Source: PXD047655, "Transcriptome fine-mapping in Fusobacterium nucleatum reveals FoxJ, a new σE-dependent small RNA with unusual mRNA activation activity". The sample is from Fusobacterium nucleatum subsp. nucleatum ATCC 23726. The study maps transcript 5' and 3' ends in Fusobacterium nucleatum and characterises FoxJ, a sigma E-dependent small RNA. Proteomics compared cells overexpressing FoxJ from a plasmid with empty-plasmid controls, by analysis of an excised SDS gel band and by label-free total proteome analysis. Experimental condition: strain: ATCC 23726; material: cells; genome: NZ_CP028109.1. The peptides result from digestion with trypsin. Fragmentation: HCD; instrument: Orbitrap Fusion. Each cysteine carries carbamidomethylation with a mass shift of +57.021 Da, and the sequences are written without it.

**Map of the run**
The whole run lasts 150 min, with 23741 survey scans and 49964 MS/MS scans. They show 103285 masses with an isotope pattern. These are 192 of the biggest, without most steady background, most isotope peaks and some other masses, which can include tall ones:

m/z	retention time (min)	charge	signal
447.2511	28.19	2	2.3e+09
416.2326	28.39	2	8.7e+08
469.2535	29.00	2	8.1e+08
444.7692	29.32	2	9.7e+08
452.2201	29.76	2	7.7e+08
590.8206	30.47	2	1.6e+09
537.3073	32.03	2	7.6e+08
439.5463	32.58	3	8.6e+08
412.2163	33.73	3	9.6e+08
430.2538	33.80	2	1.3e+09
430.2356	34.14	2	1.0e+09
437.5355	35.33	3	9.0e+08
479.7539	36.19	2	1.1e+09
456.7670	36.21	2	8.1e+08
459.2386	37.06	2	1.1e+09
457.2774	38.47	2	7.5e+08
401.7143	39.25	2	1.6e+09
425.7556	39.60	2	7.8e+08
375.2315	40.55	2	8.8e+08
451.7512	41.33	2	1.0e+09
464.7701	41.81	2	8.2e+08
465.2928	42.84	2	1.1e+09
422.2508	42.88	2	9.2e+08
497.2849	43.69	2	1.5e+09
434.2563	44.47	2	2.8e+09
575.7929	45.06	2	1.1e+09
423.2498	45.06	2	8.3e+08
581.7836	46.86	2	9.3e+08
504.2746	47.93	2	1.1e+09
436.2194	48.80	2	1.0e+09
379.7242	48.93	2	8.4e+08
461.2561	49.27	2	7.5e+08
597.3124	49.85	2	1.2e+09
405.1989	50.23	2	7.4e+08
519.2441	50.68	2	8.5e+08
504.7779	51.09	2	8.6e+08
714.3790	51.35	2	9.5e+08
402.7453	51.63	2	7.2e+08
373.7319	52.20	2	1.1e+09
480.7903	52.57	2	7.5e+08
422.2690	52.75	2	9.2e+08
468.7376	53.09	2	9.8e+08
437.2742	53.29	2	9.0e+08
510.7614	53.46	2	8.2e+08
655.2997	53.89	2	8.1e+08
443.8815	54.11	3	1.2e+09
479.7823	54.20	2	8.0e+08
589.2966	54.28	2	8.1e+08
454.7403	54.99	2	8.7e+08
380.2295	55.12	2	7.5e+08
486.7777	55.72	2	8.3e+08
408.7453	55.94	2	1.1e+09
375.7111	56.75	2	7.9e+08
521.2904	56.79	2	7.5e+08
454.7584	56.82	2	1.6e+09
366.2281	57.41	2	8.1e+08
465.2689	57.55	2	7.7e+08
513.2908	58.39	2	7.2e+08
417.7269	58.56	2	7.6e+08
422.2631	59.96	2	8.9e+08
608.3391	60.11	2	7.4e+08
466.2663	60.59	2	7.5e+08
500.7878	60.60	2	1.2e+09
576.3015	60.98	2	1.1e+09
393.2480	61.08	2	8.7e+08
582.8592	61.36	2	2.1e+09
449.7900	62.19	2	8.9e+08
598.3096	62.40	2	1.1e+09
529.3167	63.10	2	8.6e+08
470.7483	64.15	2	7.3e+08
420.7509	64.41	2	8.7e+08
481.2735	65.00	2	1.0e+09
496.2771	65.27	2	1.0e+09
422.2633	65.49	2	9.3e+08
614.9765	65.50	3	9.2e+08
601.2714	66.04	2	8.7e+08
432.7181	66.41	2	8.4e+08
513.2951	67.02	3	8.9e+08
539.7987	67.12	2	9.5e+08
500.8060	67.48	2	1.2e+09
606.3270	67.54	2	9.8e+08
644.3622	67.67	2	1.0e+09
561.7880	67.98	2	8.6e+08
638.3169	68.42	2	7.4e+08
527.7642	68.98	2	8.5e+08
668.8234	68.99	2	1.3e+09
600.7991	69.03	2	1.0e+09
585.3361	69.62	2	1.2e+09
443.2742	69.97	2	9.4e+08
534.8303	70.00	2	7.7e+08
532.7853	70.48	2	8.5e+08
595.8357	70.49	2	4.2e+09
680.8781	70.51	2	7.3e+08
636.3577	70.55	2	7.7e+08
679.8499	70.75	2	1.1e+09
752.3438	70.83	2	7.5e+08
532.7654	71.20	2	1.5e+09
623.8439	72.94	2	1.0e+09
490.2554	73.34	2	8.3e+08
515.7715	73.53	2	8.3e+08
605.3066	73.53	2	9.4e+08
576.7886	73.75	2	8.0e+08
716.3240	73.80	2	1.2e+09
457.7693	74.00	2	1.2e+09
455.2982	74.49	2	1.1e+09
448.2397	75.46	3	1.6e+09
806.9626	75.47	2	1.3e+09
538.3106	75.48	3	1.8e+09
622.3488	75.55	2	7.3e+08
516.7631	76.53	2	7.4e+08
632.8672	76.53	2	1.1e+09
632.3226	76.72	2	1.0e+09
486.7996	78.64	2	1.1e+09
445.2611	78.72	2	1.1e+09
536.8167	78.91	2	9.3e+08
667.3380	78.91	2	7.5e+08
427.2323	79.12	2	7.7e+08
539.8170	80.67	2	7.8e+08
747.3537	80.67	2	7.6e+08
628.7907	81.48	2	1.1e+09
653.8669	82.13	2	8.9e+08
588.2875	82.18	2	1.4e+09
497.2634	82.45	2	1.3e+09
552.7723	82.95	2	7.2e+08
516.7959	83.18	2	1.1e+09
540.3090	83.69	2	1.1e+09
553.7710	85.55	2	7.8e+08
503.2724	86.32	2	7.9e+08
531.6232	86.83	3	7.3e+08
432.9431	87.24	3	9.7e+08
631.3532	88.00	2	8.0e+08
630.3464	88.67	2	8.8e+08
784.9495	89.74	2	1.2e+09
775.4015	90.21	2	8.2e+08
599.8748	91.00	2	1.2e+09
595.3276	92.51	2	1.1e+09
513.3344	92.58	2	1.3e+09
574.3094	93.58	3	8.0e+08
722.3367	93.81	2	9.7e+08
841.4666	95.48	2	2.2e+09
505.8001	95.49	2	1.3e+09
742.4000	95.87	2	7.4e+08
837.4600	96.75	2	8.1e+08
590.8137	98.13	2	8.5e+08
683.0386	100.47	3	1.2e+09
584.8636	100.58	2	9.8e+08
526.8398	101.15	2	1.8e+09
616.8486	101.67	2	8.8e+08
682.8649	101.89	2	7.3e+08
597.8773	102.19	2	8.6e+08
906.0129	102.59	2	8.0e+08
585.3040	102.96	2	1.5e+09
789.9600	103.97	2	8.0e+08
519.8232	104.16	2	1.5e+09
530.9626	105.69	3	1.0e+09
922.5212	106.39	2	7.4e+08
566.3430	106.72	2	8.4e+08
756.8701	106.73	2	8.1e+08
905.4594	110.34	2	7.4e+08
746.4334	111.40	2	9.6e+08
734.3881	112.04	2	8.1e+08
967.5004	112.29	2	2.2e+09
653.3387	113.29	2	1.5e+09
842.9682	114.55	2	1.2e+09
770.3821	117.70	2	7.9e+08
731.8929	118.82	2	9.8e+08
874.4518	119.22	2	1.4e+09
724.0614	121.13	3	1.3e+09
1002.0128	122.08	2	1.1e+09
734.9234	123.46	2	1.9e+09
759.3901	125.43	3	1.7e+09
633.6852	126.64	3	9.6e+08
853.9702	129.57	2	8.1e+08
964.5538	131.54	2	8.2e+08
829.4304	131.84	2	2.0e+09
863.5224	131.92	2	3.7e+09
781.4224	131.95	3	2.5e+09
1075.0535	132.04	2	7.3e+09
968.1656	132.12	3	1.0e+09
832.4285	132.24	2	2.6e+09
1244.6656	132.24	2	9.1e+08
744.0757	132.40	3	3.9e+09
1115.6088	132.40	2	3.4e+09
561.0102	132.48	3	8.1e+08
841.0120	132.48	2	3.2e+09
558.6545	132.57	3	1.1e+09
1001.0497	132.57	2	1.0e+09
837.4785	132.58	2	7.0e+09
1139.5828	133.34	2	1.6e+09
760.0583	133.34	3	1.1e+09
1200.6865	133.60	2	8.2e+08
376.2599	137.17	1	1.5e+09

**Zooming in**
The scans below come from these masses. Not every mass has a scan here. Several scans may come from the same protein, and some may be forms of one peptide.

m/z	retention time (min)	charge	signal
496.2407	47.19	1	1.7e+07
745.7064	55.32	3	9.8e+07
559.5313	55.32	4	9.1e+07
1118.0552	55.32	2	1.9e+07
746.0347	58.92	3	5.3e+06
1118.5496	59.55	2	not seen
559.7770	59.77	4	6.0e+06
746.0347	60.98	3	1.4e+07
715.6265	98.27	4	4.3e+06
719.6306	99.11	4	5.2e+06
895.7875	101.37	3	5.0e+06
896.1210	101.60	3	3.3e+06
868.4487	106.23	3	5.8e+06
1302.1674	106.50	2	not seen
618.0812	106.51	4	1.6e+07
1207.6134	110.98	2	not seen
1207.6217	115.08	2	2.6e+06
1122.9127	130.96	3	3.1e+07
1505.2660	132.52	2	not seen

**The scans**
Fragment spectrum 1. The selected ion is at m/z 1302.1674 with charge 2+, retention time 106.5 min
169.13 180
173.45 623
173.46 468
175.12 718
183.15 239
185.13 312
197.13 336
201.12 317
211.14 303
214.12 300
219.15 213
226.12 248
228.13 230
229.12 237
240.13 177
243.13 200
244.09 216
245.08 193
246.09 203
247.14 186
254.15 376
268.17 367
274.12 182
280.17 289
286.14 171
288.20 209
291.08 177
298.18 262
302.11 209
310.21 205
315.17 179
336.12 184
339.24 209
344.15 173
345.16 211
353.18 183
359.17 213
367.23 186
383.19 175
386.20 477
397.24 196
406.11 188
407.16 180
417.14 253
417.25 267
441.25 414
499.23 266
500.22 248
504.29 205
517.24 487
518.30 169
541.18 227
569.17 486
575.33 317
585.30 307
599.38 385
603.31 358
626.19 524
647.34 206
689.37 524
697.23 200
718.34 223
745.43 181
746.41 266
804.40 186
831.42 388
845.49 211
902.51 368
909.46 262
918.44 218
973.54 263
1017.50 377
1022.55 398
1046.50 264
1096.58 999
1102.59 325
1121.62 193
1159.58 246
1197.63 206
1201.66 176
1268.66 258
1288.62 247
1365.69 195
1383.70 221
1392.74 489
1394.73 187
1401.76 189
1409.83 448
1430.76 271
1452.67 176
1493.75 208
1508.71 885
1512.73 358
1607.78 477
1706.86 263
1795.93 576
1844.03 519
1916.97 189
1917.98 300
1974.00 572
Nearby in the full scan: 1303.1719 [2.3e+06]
Peptide call: ATVNMIGPLVVGYEIQNDNAGSGKR (99%)
Marked peaks:
ion	m/z
y1	175.12
y5	504.29
y6	575.33
y7	689.37
y8	804.40
y9	918.44
y10	1046.50
y11	1159.58
y12	1288.62
y14	1508.71
y15	1607.78
y16	1706.86
y18	1916.97
y19	1974.00
b4	386.20
b5	517.24
b3-H2O	254.15
b5-H2O	499.23
b5-NH3	500.22
int IGP	268.17
int PLV	310.21
int TVN	315.17
int VNM	345.16
int NMI	359.17
int GPLV	367.23
y18+i	1917.98

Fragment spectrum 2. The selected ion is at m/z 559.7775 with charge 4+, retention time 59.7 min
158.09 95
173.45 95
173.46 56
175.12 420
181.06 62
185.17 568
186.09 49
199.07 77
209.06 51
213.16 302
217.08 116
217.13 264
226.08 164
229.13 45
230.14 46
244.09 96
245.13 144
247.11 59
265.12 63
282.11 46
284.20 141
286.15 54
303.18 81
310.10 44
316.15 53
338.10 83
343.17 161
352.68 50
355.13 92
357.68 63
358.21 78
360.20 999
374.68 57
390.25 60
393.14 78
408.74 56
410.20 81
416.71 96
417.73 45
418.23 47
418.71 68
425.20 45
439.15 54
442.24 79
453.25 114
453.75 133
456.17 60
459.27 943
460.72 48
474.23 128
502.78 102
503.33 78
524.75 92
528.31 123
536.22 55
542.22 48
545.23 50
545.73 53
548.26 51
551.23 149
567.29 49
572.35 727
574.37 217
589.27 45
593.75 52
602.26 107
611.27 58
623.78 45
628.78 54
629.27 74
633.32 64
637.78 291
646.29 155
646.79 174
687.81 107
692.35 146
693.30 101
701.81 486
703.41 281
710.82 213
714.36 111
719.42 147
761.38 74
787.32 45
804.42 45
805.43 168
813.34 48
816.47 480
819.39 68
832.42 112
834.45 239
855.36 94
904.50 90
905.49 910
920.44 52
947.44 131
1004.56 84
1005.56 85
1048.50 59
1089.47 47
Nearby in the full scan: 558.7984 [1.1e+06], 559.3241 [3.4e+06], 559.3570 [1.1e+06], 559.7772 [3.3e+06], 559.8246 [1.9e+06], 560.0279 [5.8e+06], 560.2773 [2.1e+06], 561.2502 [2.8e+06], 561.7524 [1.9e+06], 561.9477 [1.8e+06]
Peptide call: ENETN[+0.9840]AGRPHNAQPFLVGGAR (65%); else ENETNAGRPHN[+0.9840]AQPFLVGGAR (25%)
Marked peaks, taking the likeliest candidate:
ion	m/z
y1	175.12
y3	303.18
y4	360.20
y5	459.27
y5^2	230.14
y6	572.35
y7	719.42
y8	816.47
y8^2	408.74
b2	244.09
b11^2	611.27
b12^2	646.79
b13^2	710.82
y1-NH3	158.09
y2-NH3	229.13
y3-NH3	286.15
y4-NH3	343.17
y5-NH3	442.24
b2-H2O	226.08
b3-H2O	355.13
b4-H2O	456.17
b8-H2O	855.36
b10-H2O	1089.47
b10-NH3^2	545.73
b11-H2O^2	602.26
b12-H2O^2	637.78
b13-H2O^2	701.81
int LV-CO	185.17
int NA	186.09
int TN[+0.9840]-H2O	199.07
int LV	213.16
int TN[+0.9840]	217.08
int PF-CO	217.13
int PF	245.13
int PFL	358.21
int PHNAQ	548.26

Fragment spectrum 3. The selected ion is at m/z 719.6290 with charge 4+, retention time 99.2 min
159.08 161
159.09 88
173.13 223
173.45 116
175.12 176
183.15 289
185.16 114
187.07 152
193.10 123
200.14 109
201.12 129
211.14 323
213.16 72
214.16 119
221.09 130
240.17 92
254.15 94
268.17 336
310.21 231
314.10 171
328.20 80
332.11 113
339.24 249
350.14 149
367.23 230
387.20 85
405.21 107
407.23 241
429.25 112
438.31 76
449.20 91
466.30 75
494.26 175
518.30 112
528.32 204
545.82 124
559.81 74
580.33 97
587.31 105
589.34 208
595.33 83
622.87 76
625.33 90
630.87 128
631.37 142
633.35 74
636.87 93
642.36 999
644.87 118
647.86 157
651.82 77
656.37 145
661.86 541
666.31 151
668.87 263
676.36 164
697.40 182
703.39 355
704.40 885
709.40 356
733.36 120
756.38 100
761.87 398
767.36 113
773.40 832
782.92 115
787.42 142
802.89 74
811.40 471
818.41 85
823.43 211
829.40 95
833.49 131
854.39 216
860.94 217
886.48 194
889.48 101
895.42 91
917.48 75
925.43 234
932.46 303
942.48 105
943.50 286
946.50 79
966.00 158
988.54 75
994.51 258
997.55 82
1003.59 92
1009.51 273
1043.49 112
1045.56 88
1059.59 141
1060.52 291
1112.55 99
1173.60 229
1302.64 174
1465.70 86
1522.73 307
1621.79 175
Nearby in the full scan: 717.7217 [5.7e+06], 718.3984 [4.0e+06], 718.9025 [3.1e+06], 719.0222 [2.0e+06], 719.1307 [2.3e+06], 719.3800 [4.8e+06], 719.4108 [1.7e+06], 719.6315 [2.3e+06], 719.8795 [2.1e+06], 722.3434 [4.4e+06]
Peptide call: NKATVNM[+15.9949]IGPLVVGYEIQNDNAGSGK[+14.0157]R (85%); else anything else (15%)
Marked peaks:
ion	m/z
y1	175.12
y5	518.30
y6	589.34
y7	703.39
y8	818.41
y9	932.46
y10	1060.52
y11	1173.60
y11^2	587.31
y12	1302.64
y12^2	651.82
y13	1465.70
y13^2	733.36
y14	1522.73
y14^2	761.87
y15	1621.79
y15^2	811.40
y16^2	860.94
y17^2	917.48
y18^2	966.00
y19^2	994.51
y10-NH3	1043.49
y15-NH3^2	802.89
b13-NH3^2	668.87
int IGP	268.17
int PLV	310.21
int GYE	350.14
int GPLV	367.23
int VGYE	449.20
int PLVVG	466.30

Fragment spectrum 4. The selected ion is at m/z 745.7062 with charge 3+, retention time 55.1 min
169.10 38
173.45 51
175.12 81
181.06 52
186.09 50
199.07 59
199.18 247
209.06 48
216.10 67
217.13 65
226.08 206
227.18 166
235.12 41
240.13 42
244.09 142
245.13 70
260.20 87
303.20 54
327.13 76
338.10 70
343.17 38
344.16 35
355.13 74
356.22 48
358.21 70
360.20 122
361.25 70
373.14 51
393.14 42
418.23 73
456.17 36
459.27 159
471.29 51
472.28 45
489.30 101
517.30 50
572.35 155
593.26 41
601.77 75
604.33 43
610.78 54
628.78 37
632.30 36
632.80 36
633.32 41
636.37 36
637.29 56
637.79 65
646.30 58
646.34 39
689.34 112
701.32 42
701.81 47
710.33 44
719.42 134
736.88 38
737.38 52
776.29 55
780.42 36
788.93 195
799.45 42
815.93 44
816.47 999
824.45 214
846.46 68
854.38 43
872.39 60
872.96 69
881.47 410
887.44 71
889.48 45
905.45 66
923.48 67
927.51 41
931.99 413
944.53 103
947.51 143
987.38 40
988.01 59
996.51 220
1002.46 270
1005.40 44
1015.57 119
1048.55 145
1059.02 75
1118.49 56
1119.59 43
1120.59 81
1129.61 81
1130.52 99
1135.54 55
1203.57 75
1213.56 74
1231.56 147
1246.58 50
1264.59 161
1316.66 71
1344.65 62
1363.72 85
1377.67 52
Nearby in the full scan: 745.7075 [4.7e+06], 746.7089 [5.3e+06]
Peptide call: ENETNAGRPHNAQPFLVGGAR (99%)
Marked peaks:
ion	m/z
y1	175.12
y4	360.20
y5	459.27
y6	572.35
y7	719.42
y8	816.47
y9	944.53
y10	1015.57
y11	1129.61
y13	1363.72
y15^2	788.93
y16^2	824.45
y17^2	881.47
y18^2	931.99
y19^2	996.51
b2	244.09
b3	373.14
b8	872.39
b11^2	610.78
b12^2	646.30
b13^2	710.33
y4-NH3	343.17
y8-NH3	799.45
y9-NH3	927.51
y15-NH3^2	780.42
y16-NH3^2	815.93
y17-NH3^2	872.96
y18-NH3^2	923.48
y19-NH3^2	988.01
b2-H2O	226.08
b3-H2O	355.13
b4-H2O	456.17
b8-H2O	854.38
b11-H2O^2	601.77
b12-H2O^2	637.29
b12-NH3^2	637.79
b13-H2O^2	701.32
b13-NH3^2	701.81
a2	216.10
int NA	186.09
int PF-CO	217.13
int PH	235.12
int PF	245.13
int TNAG	344.16
int PFL	358.21

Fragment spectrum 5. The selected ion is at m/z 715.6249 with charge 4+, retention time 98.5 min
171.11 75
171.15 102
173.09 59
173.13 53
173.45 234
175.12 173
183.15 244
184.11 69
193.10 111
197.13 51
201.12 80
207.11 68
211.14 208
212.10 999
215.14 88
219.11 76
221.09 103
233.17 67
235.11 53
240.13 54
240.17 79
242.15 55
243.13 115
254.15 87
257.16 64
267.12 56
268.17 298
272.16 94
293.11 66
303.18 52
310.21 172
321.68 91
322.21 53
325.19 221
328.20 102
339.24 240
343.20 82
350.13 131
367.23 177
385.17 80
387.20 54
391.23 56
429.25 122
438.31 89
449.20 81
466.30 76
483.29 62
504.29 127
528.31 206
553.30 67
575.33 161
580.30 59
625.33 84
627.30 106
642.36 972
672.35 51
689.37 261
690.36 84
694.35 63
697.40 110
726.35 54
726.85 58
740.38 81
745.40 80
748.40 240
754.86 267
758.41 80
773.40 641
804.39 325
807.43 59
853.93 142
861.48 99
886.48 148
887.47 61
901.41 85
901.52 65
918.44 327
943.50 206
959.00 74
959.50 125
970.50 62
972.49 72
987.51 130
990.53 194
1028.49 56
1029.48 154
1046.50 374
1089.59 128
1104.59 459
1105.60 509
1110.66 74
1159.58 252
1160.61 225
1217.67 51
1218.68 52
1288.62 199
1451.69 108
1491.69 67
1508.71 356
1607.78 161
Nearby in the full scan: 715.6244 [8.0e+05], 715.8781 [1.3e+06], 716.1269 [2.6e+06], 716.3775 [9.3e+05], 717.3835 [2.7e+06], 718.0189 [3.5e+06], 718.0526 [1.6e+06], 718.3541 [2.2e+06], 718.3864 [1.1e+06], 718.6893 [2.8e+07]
Relative to scan 1, this peptide measures about 256.15 Da heavier. Recurring here: that scan's y7, y8, y9, y10, y11, y12, y14 and y15. Shifted by that mass: that scan's b4 to 642.36 (b6 here), b5 to 773.40 (b7 here).
Peptide call: NK[+14.0157]ATVNMIGPLVVGYEIQNDNAGSGKR (90%)
Marked peaks:
ion	m/z
y1	175.12
y5	504.29
y6	575.33
y7	689.37
y8	804.39
y9	918.44
y10	1046.50
y11	1159.58
y11^2	580.30
y12	1288.62
y13	1451.69
y13^2	726.35
y14	1508.71
y14^2	754.86
y15	1607.78
y16^2	853.93
y18^2	959.00
y19^2	987.51
b2	257.16
b3	328.20
b4	429.25
b5	528.31
b6	642.36
b6^2	321.68
b7	773.40
b7^2	387.20
b8	886.48
b9	943.50
y7-NH3	672.35
y9-NH3	901.41
y10-H2O	1028.49
y10-NH3	1029.48
y14-NH3	1491.69
b2-NH3	240.13
b6-NH3	625.33
a7	745.40
int IG	171.11
int AT	173.09
int TV-CO	173.13
int PL-CO	183.15
int GY-CO	193.10
int TV	201.12
int PL	211.14
int EI-CO	215.14
int GY	221.09
int IQ	242.15
int EI	243.13
int ATV-H2O	254.15
int IGP	268.17
int ATV	272.16
int YE	293.11
int PLV	310.21
int GYE	350.13
int GPLV	367.23
int VGYE	449.20
int PLVVG	466.30
y13^2+i	726.85
y18^2+i	959.50

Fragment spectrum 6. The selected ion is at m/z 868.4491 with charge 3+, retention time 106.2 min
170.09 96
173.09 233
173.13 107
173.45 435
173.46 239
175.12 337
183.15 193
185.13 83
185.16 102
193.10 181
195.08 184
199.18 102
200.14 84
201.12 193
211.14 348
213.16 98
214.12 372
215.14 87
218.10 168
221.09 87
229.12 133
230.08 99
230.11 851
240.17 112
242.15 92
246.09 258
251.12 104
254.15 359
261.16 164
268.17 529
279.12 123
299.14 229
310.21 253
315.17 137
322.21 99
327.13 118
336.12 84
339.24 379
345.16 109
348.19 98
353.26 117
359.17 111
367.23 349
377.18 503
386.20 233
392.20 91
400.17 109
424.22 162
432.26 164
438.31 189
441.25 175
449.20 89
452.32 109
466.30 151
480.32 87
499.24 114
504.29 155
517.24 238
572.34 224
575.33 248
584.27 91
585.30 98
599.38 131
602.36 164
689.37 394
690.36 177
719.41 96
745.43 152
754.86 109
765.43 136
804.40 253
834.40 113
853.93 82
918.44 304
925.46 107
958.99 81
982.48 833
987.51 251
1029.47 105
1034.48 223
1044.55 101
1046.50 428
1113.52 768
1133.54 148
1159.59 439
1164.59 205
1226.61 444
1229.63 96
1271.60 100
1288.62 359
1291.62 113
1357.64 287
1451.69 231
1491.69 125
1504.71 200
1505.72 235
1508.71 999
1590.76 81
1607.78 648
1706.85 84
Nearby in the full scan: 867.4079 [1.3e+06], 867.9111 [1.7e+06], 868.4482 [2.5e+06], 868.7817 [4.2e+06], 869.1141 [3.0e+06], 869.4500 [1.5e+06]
Same neutral mass as scan 1, in a different charge state and at about the same time. Recurring here: that scan's y8, y9, y10, y11, y12, y14, y15 and y16.
Peptide call: ATVNMIGPLVVGYEIQNDNAGSGKR (99%)
Marked peaks:
ion	m/z
y1	175.12
y5	504.29
y6	575.33
y7	689.37
y8	804.40
y9	918.44
y10	1046.50
y11	1159.59
y12	1288.62
y13	1451.69
y14	1508.71
y14^2	754.86
y15	1607.78
y16	1706.85
y16^2	853.93
y18^2	958.99
y19^2	987.51
b2	173.09
b4	386.20
b5	517.24
y10-NH3	1029.47
y12-NH3	1271.60
y14-NH3	1491.69
y15-NH3	1590.76
b3-H2O	254.15
b5-H2O	499.24
int IGP	268.17
int PLV	310.21
int TVN	315.17
int VNM	345.16
int NMI	359.17
int GPLV	367.23
int VGYE	449.20
int PLVVG	466.30

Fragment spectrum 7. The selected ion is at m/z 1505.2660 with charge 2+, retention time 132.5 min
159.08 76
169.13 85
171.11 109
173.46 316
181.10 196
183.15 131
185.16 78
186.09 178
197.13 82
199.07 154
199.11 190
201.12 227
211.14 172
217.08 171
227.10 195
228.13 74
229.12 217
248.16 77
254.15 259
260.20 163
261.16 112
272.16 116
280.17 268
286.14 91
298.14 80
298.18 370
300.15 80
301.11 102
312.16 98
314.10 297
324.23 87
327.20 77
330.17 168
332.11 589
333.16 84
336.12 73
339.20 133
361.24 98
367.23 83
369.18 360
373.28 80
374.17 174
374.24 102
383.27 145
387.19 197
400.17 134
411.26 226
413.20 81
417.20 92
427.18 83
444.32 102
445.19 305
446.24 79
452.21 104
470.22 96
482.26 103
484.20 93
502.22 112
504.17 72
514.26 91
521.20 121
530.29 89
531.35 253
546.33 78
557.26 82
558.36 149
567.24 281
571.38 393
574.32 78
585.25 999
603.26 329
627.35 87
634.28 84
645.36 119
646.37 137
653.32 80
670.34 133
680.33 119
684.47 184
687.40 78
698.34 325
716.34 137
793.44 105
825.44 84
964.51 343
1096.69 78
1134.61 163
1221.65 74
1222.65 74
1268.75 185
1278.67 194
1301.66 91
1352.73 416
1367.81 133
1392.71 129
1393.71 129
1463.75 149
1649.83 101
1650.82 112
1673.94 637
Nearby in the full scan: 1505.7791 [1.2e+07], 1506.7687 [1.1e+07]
Peptide call: DTDLGTIPTVIYAWANGSGIGNFDSALLK (99%)
Marked peaks:
ion	m/z
y2	260.20
y3	373.28
y4	444.32
y5	531.35
y6	646.37
y7	793.44
y9	964.51
y11	1134.61
y12	1221.65
y13	1278.67
y14	1392.71
y15	1463.75
y16	1649.83
b2	217.08
b3	332.11
b4	445.19
b5	502.22
b6	603.26
b7	716.34
b2-H2O	199.07
b3-H2O	314.10
b4-H2O	427.18
b5-H2O	484.20
b6-H2O	585.25
b7-H2O	698.34
a4	417.20
int GIG	228.13
int LGT-H2O	254.15
int LGT	272.16
int PTV-H2O	280.17
int DLG	286.14
int PTV	298.18
int TDL-H2O	312.16
int TDL	330.17
int TDLG	387.19
int IPTV	411.26
int PTVIY	574.32
int PTVIYA	645.36
y12+i	1222.65
y14+i	1393.71
y16+i	1650.82

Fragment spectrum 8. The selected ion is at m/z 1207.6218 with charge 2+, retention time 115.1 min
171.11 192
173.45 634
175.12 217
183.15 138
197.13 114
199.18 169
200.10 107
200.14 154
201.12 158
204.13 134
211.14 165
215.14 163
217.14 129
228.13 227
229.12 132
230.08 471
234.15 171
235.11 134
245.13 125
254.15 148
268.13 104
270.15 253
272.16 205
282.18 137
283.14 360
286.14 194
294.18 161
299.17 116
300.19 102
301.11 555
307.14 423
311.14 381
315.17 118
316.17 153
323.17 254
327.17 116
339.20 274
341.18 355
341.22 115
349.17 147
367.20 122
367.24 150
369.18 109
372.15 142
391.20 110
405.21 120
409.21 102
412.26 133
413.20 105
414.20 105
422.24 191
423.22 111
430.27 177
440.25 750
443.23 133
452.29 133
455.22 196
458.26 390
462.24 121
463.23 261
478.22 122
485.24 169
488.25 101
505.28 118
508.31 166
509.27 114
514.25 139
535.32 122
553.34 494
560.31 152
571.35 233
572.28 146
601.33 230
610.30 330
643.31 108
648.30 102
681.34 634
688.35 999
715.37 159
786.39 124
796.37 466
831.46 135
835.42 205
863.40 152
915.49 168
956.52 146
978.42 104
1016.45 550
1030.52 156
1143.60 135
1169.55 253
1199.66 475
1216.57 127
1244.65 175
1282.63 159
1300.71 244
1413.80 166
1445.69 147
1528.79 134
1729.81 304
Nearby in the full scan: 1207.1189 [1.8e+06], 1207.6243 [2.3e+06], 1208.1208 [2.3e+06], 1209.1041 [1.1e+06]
Peptide call: GNGGGTLTVEGNLTIDSINPLTDR (90%)
Marked peaks:
ion	m/z
y1	175.12
y3	391.20
y5	601.33
y6	715.37
y8	915.49
y9	1030.52
y10	1143.60
y11	1244.65
y14	1528.79
Probably mixed in: GLTSVIIPSTVESIGYDAFGVCK/2 at m/z 1207.12, with b2 171.11, b3 272.16, y2 307.14, b5 458.26, y4 463.23, b6 571.35, y5 610.30, y6 681.34, y7 796.37, y9 1016.45, y11 1216.57, y16 1729.81

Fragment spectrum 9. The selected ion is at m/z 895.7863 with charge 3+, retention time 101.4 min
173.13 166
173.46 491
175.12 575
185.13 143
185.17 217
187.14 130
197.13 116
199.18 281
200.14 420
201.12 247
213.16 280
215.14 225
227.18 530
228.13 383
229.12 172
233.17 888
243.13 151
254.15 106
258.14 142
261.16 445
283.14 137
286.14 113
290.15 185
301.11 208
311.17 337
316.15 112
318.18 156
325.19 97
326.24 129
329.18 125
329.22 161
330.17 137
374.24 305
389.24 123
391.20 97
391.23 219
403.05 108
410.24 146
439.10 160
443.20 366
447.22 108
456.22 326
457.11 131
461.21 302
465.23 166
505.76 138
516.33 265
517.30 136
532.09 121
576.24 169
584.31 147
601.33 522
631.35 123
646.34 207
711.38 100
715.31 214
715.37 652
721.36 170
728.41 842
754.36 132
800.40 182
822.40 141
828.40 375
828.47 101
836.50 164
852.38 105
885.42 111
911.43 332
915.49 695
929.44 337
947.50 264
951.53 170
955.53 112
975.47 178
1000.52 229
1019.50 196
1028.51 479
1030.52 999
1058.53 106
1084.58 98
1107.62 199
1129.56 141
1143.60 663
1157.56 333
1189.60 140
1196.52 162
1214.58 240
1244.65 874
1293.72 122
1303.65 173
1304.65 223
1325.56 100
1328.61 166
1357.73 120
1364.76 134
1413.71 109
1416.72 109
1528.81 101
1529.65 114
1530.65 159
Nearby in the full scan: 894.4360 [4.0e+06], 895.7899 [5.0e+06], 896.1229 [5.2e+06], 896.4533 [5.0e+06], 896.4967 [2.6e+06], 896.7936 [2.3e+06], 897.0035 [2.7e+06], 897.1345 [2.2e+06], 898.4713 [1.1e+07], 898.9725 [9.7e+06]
Compared with scan 8, this peptide measures about 271.11 Da heavier. The peaks in common include scan 8's y3, y5, y6, y8, y9, y10, y11 and y14.
Peptide call: NRGN[+0.9840]GGGTLTVEGNLTIDSINPLTDR (90%); else N[+0.9840]RGNGGGTLTVEGNLTIDSINPLTDR (5%)
Marked peaks, taking the likeliest candidate:
ion	m/z
y1	175.12
y2	290.15
y3	391.20
y5	601.33
y6	715.37
y8	915.49
y9	1030.52
y10	1143.60
y11	1244.65
y12	1357.73
y14	1528.81
b4	443.20
b8	715.31
b9	828.40
b10	929.44
b10^2	465.23
b11	1028.51
b12	1157.56
b13	1214.58
b14	1328.61
b15^2	721.36
y5-NH3	584.31
b10-H2O	911.43
b10-H2O^2	456.22
b11-H2O^2	505.76
b24-H2O^2	1189.60
a9	800.40
a11	1000.52
a12	1129.56
int VEG	286.14
int EGN	301.11
int NLT-H2O	311.17
int IDS	316.15
int INP	325.19
int NLT	329.18
int TVE	330.17

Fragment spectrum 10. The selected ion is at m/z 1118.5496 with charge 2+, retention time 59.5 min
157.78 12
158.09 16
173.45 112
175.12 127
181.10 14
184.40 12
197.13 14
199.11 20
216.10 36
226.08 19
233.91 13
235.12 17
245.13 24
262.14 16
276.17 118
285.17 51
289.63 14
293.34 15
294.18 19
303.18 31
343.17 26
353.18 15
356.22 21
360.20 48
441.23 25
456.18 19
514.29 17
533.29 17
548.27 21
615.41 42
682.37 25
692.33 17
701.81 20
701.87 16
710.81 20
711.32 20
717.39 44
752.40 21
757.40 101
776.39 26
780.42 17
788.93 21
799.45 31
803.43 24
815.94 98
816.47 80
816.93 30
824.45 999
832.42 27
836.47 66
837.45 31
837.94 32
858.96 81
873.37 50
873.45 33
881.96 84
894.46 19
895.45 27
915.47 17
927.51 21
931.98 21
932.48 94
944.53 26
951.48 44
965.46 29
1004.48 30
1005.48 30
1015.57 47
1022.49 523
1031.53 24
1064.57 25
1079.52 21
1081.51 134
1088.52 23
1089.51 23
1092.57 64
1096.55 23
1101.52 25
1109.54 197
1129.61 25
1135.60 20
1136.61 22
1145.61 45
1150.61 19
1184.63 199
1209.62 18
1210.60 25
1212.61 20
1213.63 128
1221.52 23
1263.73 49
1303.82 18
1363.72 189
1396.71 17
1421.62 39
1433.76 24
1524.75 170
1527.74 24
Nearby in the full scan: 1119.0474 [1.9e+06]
Compared with scan 4, the neutral mass is about 0.99 Da heavier. The peaks in common include that scan's y4, y8, y9, y10, y11, y13, y15^2 and y16^2. Moved by the same mass, divided by the ion's charge: that scan's b8 to 873.37, b13^2 to 710.81, y17^2 to 881.96, y18^2 to 932.48.
Peptide call: ENETN[+0.9840]AGRPHNAQPFLVGGAR (99%)
Marked peaks:
ion	m/z
y1	175.12
y3	303.18
y4	360.20
y8	816.47
y9	944.53
y10	1015.57
y11	1129.61
y13	1363.72
y13^2	682.37
y15^2	788.93
y16^2	824.45
y17^2	881.96
y18^2	932.48
b8	873.37
b11	1221.52
b13^2	710.81
y1-NH3	158.09
y3-H2O	285.17
y4-NH3	343.17
y8-NH3	799.45
y9-NH3	927.51
y15-NH3^2	780.42
y16-NH3^2	815.94
y17-NH3^2	873.45
b2-H2O	226.08
b4-H2O	456.18
b13-H2O^2	701.81
b20-H2O^2	1022.49
a2	216.10
parent-H2O^2	1109.54
int PH	235.12
int PF	245.13
b13^2+i	711.32

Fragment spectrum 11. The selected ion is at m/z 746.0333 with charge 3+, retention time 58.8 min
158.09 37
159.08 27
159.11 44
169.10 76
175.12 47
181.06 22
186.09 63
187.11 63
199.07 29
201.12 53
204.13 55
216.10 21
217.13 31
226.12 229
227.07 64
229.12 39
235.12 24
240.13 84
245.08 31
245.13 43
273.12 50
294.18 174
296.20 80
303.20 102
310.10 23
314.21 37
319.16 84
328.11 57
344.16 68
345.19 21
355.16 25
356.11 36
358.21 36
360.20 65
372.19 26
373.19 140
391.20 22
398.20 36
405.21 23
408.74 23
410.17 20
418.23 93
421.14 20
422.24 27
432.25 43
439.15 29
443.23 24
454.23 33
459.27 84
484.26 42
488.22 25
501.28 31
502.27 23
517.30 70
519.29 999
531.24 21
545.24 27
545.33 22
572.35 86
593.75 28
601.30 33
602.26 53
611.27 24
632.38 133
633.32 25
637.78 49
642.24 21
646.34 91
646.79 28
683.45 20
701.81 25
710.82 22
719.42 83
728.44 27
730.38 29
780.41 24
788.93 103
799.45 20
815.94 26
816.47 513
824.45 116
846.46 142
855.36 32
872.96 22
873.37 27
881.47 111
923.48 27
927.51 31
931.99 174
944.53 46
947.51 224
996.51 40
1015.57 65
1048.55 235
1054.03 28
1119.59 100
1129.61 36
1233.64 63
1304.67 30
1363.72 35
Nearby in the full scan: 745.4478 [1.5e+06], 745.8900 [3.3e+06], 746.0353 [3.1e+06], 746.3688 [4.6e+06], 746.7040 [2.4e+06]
Same neutral mass as scan 10, at another charge. A modification may sit on another residue here, which would move the fragments between the two sites. Shared peaks include scan 10's y4, y8, y9, y10, y11, y13, y15^2 and y16^2.
Peptide call: EN[+0.9840]ETNAGRPHNAQPFLVGGAR (99%)
Marked peaks:
ion	m/z
y1	175.12
y4	360.20
y5	459.27
y6	572.35
y7	719.42
y8	816.47
y8^2	408.74
y9	944.53
y10	1015.57
y11	1129.61
y13	1363.72
y15^2	788.93
y16^2	824.45
y17^2	881.47
y18^2	931.99
y19^2	996.51
y20^2	1054.03
b2	245.08
b8	873.37
b11^2	611.27
b12^2	646.79
b13^2	710.82
y1-NH3	158.09
y8-NH3	799.45
y9-NH3	927.51
y15-NH3^2	780.41
y16-NH3^2	815.94
y17-NH3^2	872.96
y18-NH3^2	923.48
b2-H2O	227.07
b3-H2O	356.11
b6-H2O	642.24
b8-H2O	855.36
b10-H2O^2	545.24
b11-H2O^2	602.26
b12-H2O^2	637.78
b13-H2O^2	701.81
int GGA	186.09
int TNAG	344.16
int PFL	358.21
int QPF	373.19

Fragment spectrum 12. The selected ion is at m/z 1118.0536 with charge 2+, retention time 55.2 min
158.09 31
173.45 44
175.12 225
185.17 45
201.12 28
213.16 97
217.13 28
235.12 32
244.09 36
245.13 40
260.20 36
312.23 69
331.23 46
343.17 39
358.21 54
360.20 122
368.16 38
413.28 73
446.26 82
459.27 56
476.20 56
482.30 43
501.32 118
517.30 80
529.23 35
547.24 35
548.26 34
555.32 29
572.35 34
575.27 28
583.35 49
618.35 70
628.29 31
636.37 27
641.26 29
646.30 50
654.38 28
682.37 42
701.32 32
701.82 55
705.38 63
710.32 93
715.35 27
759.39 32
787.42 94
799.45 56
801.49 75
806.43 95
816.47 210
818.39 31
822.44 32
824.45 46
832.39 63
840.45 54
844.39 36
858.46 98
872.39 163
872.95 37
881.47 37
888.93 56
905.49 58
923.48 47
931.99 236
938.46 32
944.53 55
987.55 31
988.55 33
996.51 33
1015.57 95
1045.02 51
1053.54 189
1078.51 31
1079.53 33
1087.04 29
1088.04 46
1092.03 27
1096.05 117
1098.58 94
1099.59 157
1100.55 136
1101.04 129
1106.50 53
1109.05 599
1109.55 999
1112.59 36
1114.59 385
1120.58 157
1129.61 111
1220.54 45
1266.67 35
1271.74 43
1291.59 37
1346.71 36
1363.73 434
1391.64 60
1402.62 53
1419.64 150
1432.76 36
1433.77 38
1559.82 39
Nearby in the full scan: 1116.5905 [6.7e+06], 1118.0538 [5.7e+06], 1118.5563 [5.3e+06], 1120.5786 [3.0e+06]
Same neutral mass as scan 4, at another charge and at about the same time. Shared peaks include scan 4's y9, y10, y11, y13, y16^2, y17^2, y18^2 and y19^2.
Peptide call: ENETNAGRPHNAQPFLVGGAR (99%)
Marked peaks:
ion	m/z
y1	175.12
y4	360.20
y5	459.27
y6	572.35
y8	816.47
y9	944.53
y10	1015.57
y11	1129.61
y12	1266.67
y13	1363.73
y13^2	682.37
y16^2	824.45
y17^2	881.47
y18^2	931.99
y19^2	996.51
y20^2	1053.54
b2	244.09
b8	872.39
b10	1106.50
b11	1220.54
b12	1291.59
b13	1419.64
b13^2	710.32
b15^2	832.39
b16^2	888.93
b17^2	938.46
y1-NH3	158.09
y4-NH3	343.17
y8-NH3	799.45
y11-NH3	1112.59
y13-NH3	1346.71
y15-NH3	1559.82
y17-NH3^2	872.95
y18-NH3^2	923.48
y20-NH3^2	1045.02
b6-H2O	641.26
b13-NH3	1402.62
b13-H2O^2	701.32
b13-NH3^2	701.82
a8	844.39
a10	1078.51
a13	1391.64
parent-H2O^2	1109.05
parent-NH3^2	1109.55
int LV-CO	185.17
int LV	213.16
int PF-CO	217.13
int PH	235.12
int PF	245.13
int PFL	358.21
int PHNAQ	548.26

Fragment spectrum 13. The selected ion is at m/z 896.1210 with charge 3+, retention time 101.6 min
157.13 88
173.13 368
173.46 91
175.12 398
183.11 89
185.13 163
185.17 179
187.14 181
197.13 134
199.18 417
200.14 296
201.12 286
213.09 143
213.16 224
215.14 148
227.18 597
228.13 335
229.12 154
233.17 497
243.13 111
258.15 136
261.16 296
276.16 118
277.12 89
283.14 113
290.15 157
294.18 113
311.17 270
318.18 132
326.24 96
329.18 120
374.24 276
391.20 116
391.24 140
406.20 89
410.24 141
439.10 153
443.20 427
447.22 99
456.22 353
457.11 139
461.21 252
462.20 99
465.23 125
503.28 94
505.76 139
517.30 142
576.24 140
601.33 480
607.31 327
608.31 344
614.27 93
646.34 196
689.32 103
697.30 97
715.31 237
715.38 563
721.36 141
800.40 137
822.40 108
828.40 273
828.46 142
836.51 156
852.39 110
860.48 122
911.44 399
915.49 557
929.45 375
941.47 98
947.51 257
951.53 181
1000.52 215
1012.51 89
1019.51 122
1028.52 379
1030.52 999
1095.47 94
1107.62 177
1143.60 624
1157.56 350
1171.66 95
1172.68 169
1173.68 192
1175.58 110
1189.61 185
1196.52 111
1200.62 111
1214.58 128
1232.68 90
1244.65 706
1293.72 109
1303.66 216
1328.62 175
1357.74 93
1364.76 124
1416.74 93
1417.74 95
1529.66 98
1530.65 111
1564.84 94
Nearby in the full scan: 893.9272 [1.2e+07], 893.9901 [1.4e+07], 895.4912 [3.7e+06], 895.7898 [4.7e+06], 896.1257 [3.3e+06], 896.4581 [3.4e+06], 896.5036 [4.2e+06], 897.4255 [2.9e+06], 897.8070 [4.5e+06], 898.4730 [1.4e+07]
Peptide call: NRGN[+0.9840]GGGTLTVEGNLTIDSINPLTDR via the M+1 peak (80%); else N[+0.9840]RGNGGGTLTVEGNLTIDSINPLTDR via the M+1 peak (10%)
Marked peaks, taking the likeliest candidate:
ion	m/z
y1	175.12
y2	290.15
y3	391.20
y5	601.33
y6	715.38
y7	828.46
y8	915.49
y9	1030.52
y10	1143.60
y11	1244.65
y12	1357.74
b4	443.20
b7	614.27
b8	715.31
b9	828.40
b10	929.45
b10^2	465.23
b11	1028.52
b12	1157.56
b13	1214.58
b14	1328.62
b15^2	721.36
y9-H2O	1012.51
b8-H2O	697.30
b10-H2O	911.44
b10-H2O^2	456.22
b11-H2O^2	505.76
b24-H2O^2	1189.61
a9	800.40
a11	1000.52
int TV-CO	173.13
int TV-H2O	183.11
int TL-CO	187.14
int TL-H2O	197.13
int NL-CO	200.14
int TV	201.12
int TL	215.14
int NL	228.13
int VE	229.12
int NLT-H2O	311.17
int NLT	329.18

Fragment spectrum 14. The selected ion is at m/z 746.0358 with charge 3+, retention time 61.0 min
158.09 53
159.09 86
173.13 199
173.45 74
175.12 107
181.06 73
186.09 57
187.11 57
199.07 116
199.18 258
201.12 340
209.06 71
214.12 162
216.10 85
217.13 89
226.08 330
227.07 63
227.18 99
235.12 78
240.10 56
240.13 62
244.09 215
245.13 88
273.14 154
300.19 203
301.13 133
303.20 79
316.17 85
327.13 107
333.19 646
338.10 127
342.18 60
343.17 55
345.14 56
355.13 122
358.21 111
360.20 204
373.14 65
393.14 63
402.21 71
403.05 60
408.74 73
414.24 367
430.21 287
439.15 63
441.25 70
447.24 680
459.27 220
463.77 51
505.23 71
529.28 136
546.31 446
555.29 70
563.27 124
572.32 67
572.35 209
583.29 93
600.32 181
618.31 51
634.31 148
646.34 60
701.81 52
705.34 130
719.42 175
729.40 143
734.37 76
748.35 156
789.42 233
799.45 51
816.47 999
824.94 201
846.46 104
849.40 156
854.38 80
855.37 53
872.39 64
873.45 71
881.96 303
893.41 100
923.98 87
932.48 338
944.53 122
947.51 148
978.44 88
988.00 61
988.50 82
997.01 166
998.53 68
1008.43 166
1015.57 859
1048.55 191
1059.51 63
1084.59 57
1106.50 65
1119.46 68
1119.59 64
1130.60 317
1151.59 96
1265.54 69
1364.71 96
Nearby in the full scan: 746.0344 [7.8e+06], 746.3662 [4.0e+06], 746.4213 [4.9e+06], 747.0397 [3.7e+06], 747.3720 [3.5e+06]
Same neutral mass as scan 10, at another charge. A modification may sit on another residue here, which would move the fragments between the two sites. The peaks in common include that scan's y1, y4, y8, y9, y10, y17^2 and y18^2.
Peptide call: ENETNAGRPHN[+0.9840]AQPFLVGGAR (99%)
Marked peaks:
ion	m/z
y1	175.12
y4	360.20
y5	459.27
y6	572.35
y7	719.42
y8	816.47
y8^2	408.74
y9	944.53
y10	1015.57
y11	1130.60
y13	1364.71
y15^2	789.42
y16^2	824.94
y17^2	881.96
y18^2	932.48
y19^2	997.01
b2	244.09
b3	373.14
b8	872.39
b10	1106.50
y1-NH3	158.09
y4-NH3	343.17
y8-NH3	799.45
y17-NH3^2	873.45
y18-NH3^2	923.98
y19-H2O^2	988.00
y19-NH3^2	988.50
b2-H2O	226.08
b2-NH3	227.07
b3-H2O	355.13
b8-H2O	854.38
b8-NH3	855.37
b13-H2O^2	701.81
a2	216.10
a3	345.14
int NA	186.09
int VGG	214.12
int PF-CO	217.13
int PH	235.12
int PF	245.13
int PFL	358.21

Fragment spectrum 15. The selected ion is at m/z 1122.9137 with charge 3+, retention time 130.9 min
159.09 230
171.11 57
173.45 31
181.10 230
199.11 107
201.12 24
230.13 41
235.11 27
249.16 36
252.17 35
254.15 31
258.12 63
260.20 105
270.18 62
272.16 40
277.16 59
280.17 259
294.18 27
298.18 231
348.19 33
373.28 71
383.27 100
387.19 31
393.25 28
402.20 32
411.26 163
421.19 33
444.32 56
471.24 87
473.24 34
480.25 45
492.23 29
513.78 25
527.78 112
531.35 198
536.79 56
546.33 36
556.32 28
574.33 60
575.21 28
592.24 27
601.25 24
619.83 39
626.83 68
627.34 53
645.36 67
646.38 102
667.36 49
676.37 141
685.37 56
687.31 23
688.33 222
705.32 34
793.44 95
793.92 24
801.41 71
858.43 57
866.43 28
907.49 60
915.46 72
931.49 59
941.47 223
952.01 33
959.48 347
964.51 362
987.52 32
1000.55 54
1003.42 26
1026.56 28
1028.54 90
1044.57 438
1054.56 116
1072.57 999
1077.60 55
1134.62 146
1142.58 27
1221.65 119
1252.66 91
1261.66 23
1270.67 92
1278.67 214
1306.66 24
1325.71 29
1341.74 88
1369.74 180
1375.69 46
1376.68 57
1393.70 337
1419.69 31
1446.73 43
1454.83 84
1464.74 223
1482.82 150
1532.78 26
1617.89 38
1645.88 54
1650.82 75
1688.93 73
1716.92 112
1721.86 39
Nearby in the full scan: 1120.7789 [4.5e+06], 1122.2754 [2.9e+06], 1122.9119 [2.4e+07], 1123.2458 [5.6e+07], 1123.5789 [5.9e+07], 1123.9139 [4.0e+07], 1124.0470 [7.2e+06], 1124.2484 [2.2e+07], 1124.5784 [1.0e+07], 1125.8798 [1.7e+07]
Compared with scan 7, the neutral mass is about 357.20 Da heavier. Shared peaks include that scan's y4, y5, y6, y7, y9, y11, y12 and y13.
Peptide call: TVRDTDLGTIPTVIYAWAN[+0.9840]GSGIGNFDSALLK (99%)
Marked peaks:
ion	m/z
y2	260.20
y3	373.28
y4	444.32
y5	531.35
y6	646.38
y7	793.44
y8	907.49
y9	964.51
y10	1077.60
y11	1134.62
y12	1221.65
y13	1278.67
y14	1393.70
y15	1464.74
y16	1650.82
y17	1721.86
b2	201.12
b6	688.33
b7	801.41
b8	858.43
b9	959.48
b9^2	480.25
b10	1072.57
b10^2	536.79
b12	1270.67
b13	1369.74
b13^2	685.37
b14	1482.82
b15	1645.88
b16	1716.92
b17^2	952.01
b18^2	987.52
y13-NH3	1261.66
y14-H2O	1375.69
y14-NH3	1376.68
y15-H2O	1446.73
b9-H2O	941.47
b9-H2O^2	471.24
b10-H2O	1054.56
b10-H2O^2	527.78
b12-H2O	1252.66
b12-H2O^2	626.83
b13-H2O^2	676.37
a9	931.49
a10	1044.57
a13	1341.74
a14	1454.83
a15	1617.89
a16	1688.93
int LG	171.11
int PT-H2O	181.10
int PT	199.11
int AW-CO	230.13
int YA	235.11
int IY-CO	249.16
int LGT-H2O	254.15
int AW	258.12
int LGT	272.16
int IY	277.16
int PTV-H2O	280.17
int PTV	298.18
int IYA	348.19
int TDLG	387.19
int IPTV	411.26
int YAW	421.19
int YAWA	492.23
int PTVIY	574.33
int PTVIYA	645.36
imm. W	159.09

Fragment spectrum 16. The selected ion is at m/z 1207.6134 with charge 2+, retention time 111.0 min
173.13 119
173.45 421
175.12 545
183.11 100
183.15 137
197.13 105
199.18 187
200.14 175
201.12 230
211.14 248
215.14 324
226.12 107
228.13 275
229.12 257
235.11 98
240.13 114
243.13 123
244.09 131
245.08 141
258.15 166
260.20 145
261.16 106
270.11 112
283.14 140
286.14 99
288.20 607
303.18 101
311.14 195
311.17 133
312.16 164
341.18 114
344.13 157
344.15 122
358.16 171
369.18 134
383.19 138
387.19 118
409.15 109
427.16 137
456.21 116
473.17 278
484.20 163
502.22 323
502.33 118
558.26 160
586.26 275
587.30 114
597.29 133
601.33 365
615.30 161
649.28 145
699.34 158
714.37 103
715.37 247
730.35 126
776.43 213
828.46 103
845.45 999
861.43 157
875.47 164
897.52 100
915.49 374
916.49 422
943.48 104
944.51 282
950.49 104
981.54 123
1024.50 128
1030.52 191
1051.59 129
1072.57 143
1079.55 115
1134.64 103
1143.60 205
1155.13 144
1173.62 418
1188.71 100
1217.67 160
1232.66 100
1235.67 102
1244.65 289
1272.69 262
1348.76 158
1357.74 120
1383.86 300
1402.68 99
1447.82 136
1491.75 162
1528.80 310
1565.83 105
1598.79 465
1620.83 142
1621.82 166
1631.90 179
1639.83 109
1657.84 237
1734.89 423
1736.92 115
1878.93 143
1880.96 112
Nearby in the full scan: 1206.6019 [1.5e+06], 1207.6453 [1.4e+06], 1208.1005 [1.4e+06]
The same precursor as scan 8, but 4 min earlier. Recurring here: scan 8's y1, y5, y6, y8, y9, y10, y11 and y14.
Peptide call: GNGGGTLTVEGNLTIDSINPLTDR (90%)
Marked peaks:
ion	m/z
y1	175.12
y5	601.33
y6	715.37
y7	828.46
y8	915.49
y9	1030.52
y10	1143.60
y11	1244.65
y12	1357.74
y14	1528.80
y15	1657.84
y15-H2O	1639.83
b6-NH3	427.16
y8+i	916.49

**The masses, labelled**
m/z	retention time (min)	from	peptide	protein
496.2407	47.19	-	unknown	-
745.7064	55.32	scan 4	ENETNAGRPHNAQPFLVGGAR	Autotransporter beta-domain protein (D5RDJ8)
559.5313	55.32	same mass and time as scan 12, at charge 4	ENETNAGRPHNAQPFLVGGAR	Autotransporter beta-domain protein (D5RDJ8)
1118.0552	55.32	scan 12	ENETNAGRPHNAQPFLVGGAR	Autotransporter beta-domain protein (D5RDJ8)
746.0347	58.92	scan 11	EN[+0.9840]ETNAGRPHNAQPFLVGGAR	Autotransporter beta-domain protein (D5RDJ8)
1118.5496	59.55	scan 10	ENETN[+0.9840]AGRPHNAQPFLVGGAR	Autotransporter beta-domain protein (D5RDJ8)
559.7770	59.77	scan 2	ENETN[+0.9840]AGRPHNAQPFLVGGAR (site uncertain)	Autotransporter beta-domain protein (D5RDJ8)
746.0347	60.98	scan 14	ENETNAGRPHN[+0.9840]AQPFLVGGAR	Autotransporter beta-domain protein (D5RDJ8)
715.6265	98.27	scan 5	NK[+14.0157]ATVNMIGPLVVGYEIQNDNAGSGKR	Autotransporter beta-domain protein (D5RDJ8)
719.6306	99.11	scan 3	NKATVNM[+15.9949]IGPLVVGYEIQNDNAGSGK[+14.0157]R	Autotransporter beta-domain protein (D5RDJ8)
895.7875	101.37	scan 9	NRGN[+0.9840]GGGTLTVEGNLTIDSINPLTDR (site uncertain)	Autotransporter beta-domain protein (D5RDJ8)
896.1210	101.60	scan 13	NRGN[+0.9840]GGGTLTVEGNLTIDSINPLTDR via the M+1 peak (uncertain)	Autotransporter beta-domain protein (D5RDJ8)
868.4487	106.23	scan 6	ATVNMIGPLVVGYEIQNDNAGSGKR	Autotransporter beta-domain protein (D5RDJ8)
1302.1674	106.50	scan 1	ATVNMIGPLVVGYEIQNDNAGSGKR	Autotransporter beta-domain protein (D5RDJ8)
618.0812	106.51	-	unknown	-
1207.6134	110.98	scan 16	GNGGGTLTVEGNLTIDSINPLTDR	Autotransporter beta-domain protein (D5RDJ8)
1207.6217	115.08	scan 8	GNGGGTLTVEGNLTIDSINPLTDR	Autotransporter beta-domain protein (D5RDJ8)
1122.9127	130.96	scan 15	TVRDTDLGTIPTVIYAWAN[+0.9840]GSGIGNFDSALLK	Autotransporter beta-domain protein (D5RDJ8)
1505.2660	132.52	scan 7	DTDLGTIPTVIYAWANGSGIGNFDSALLK	Autotransporter beta-domain protein (D5RDJ8)

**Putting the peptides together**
- Scans 1, 2, 3, 4, 5, 6, 7, 8, 9, 10, 11, 12, 13, 14, 15 and 16: 7 peptides of Autotransporter beta-domain protein (HMPREF0397_1283, D5RDJ8). These scans cover residues 297-328, 337-362, 365-385 and 400-426 of its 2368 residues.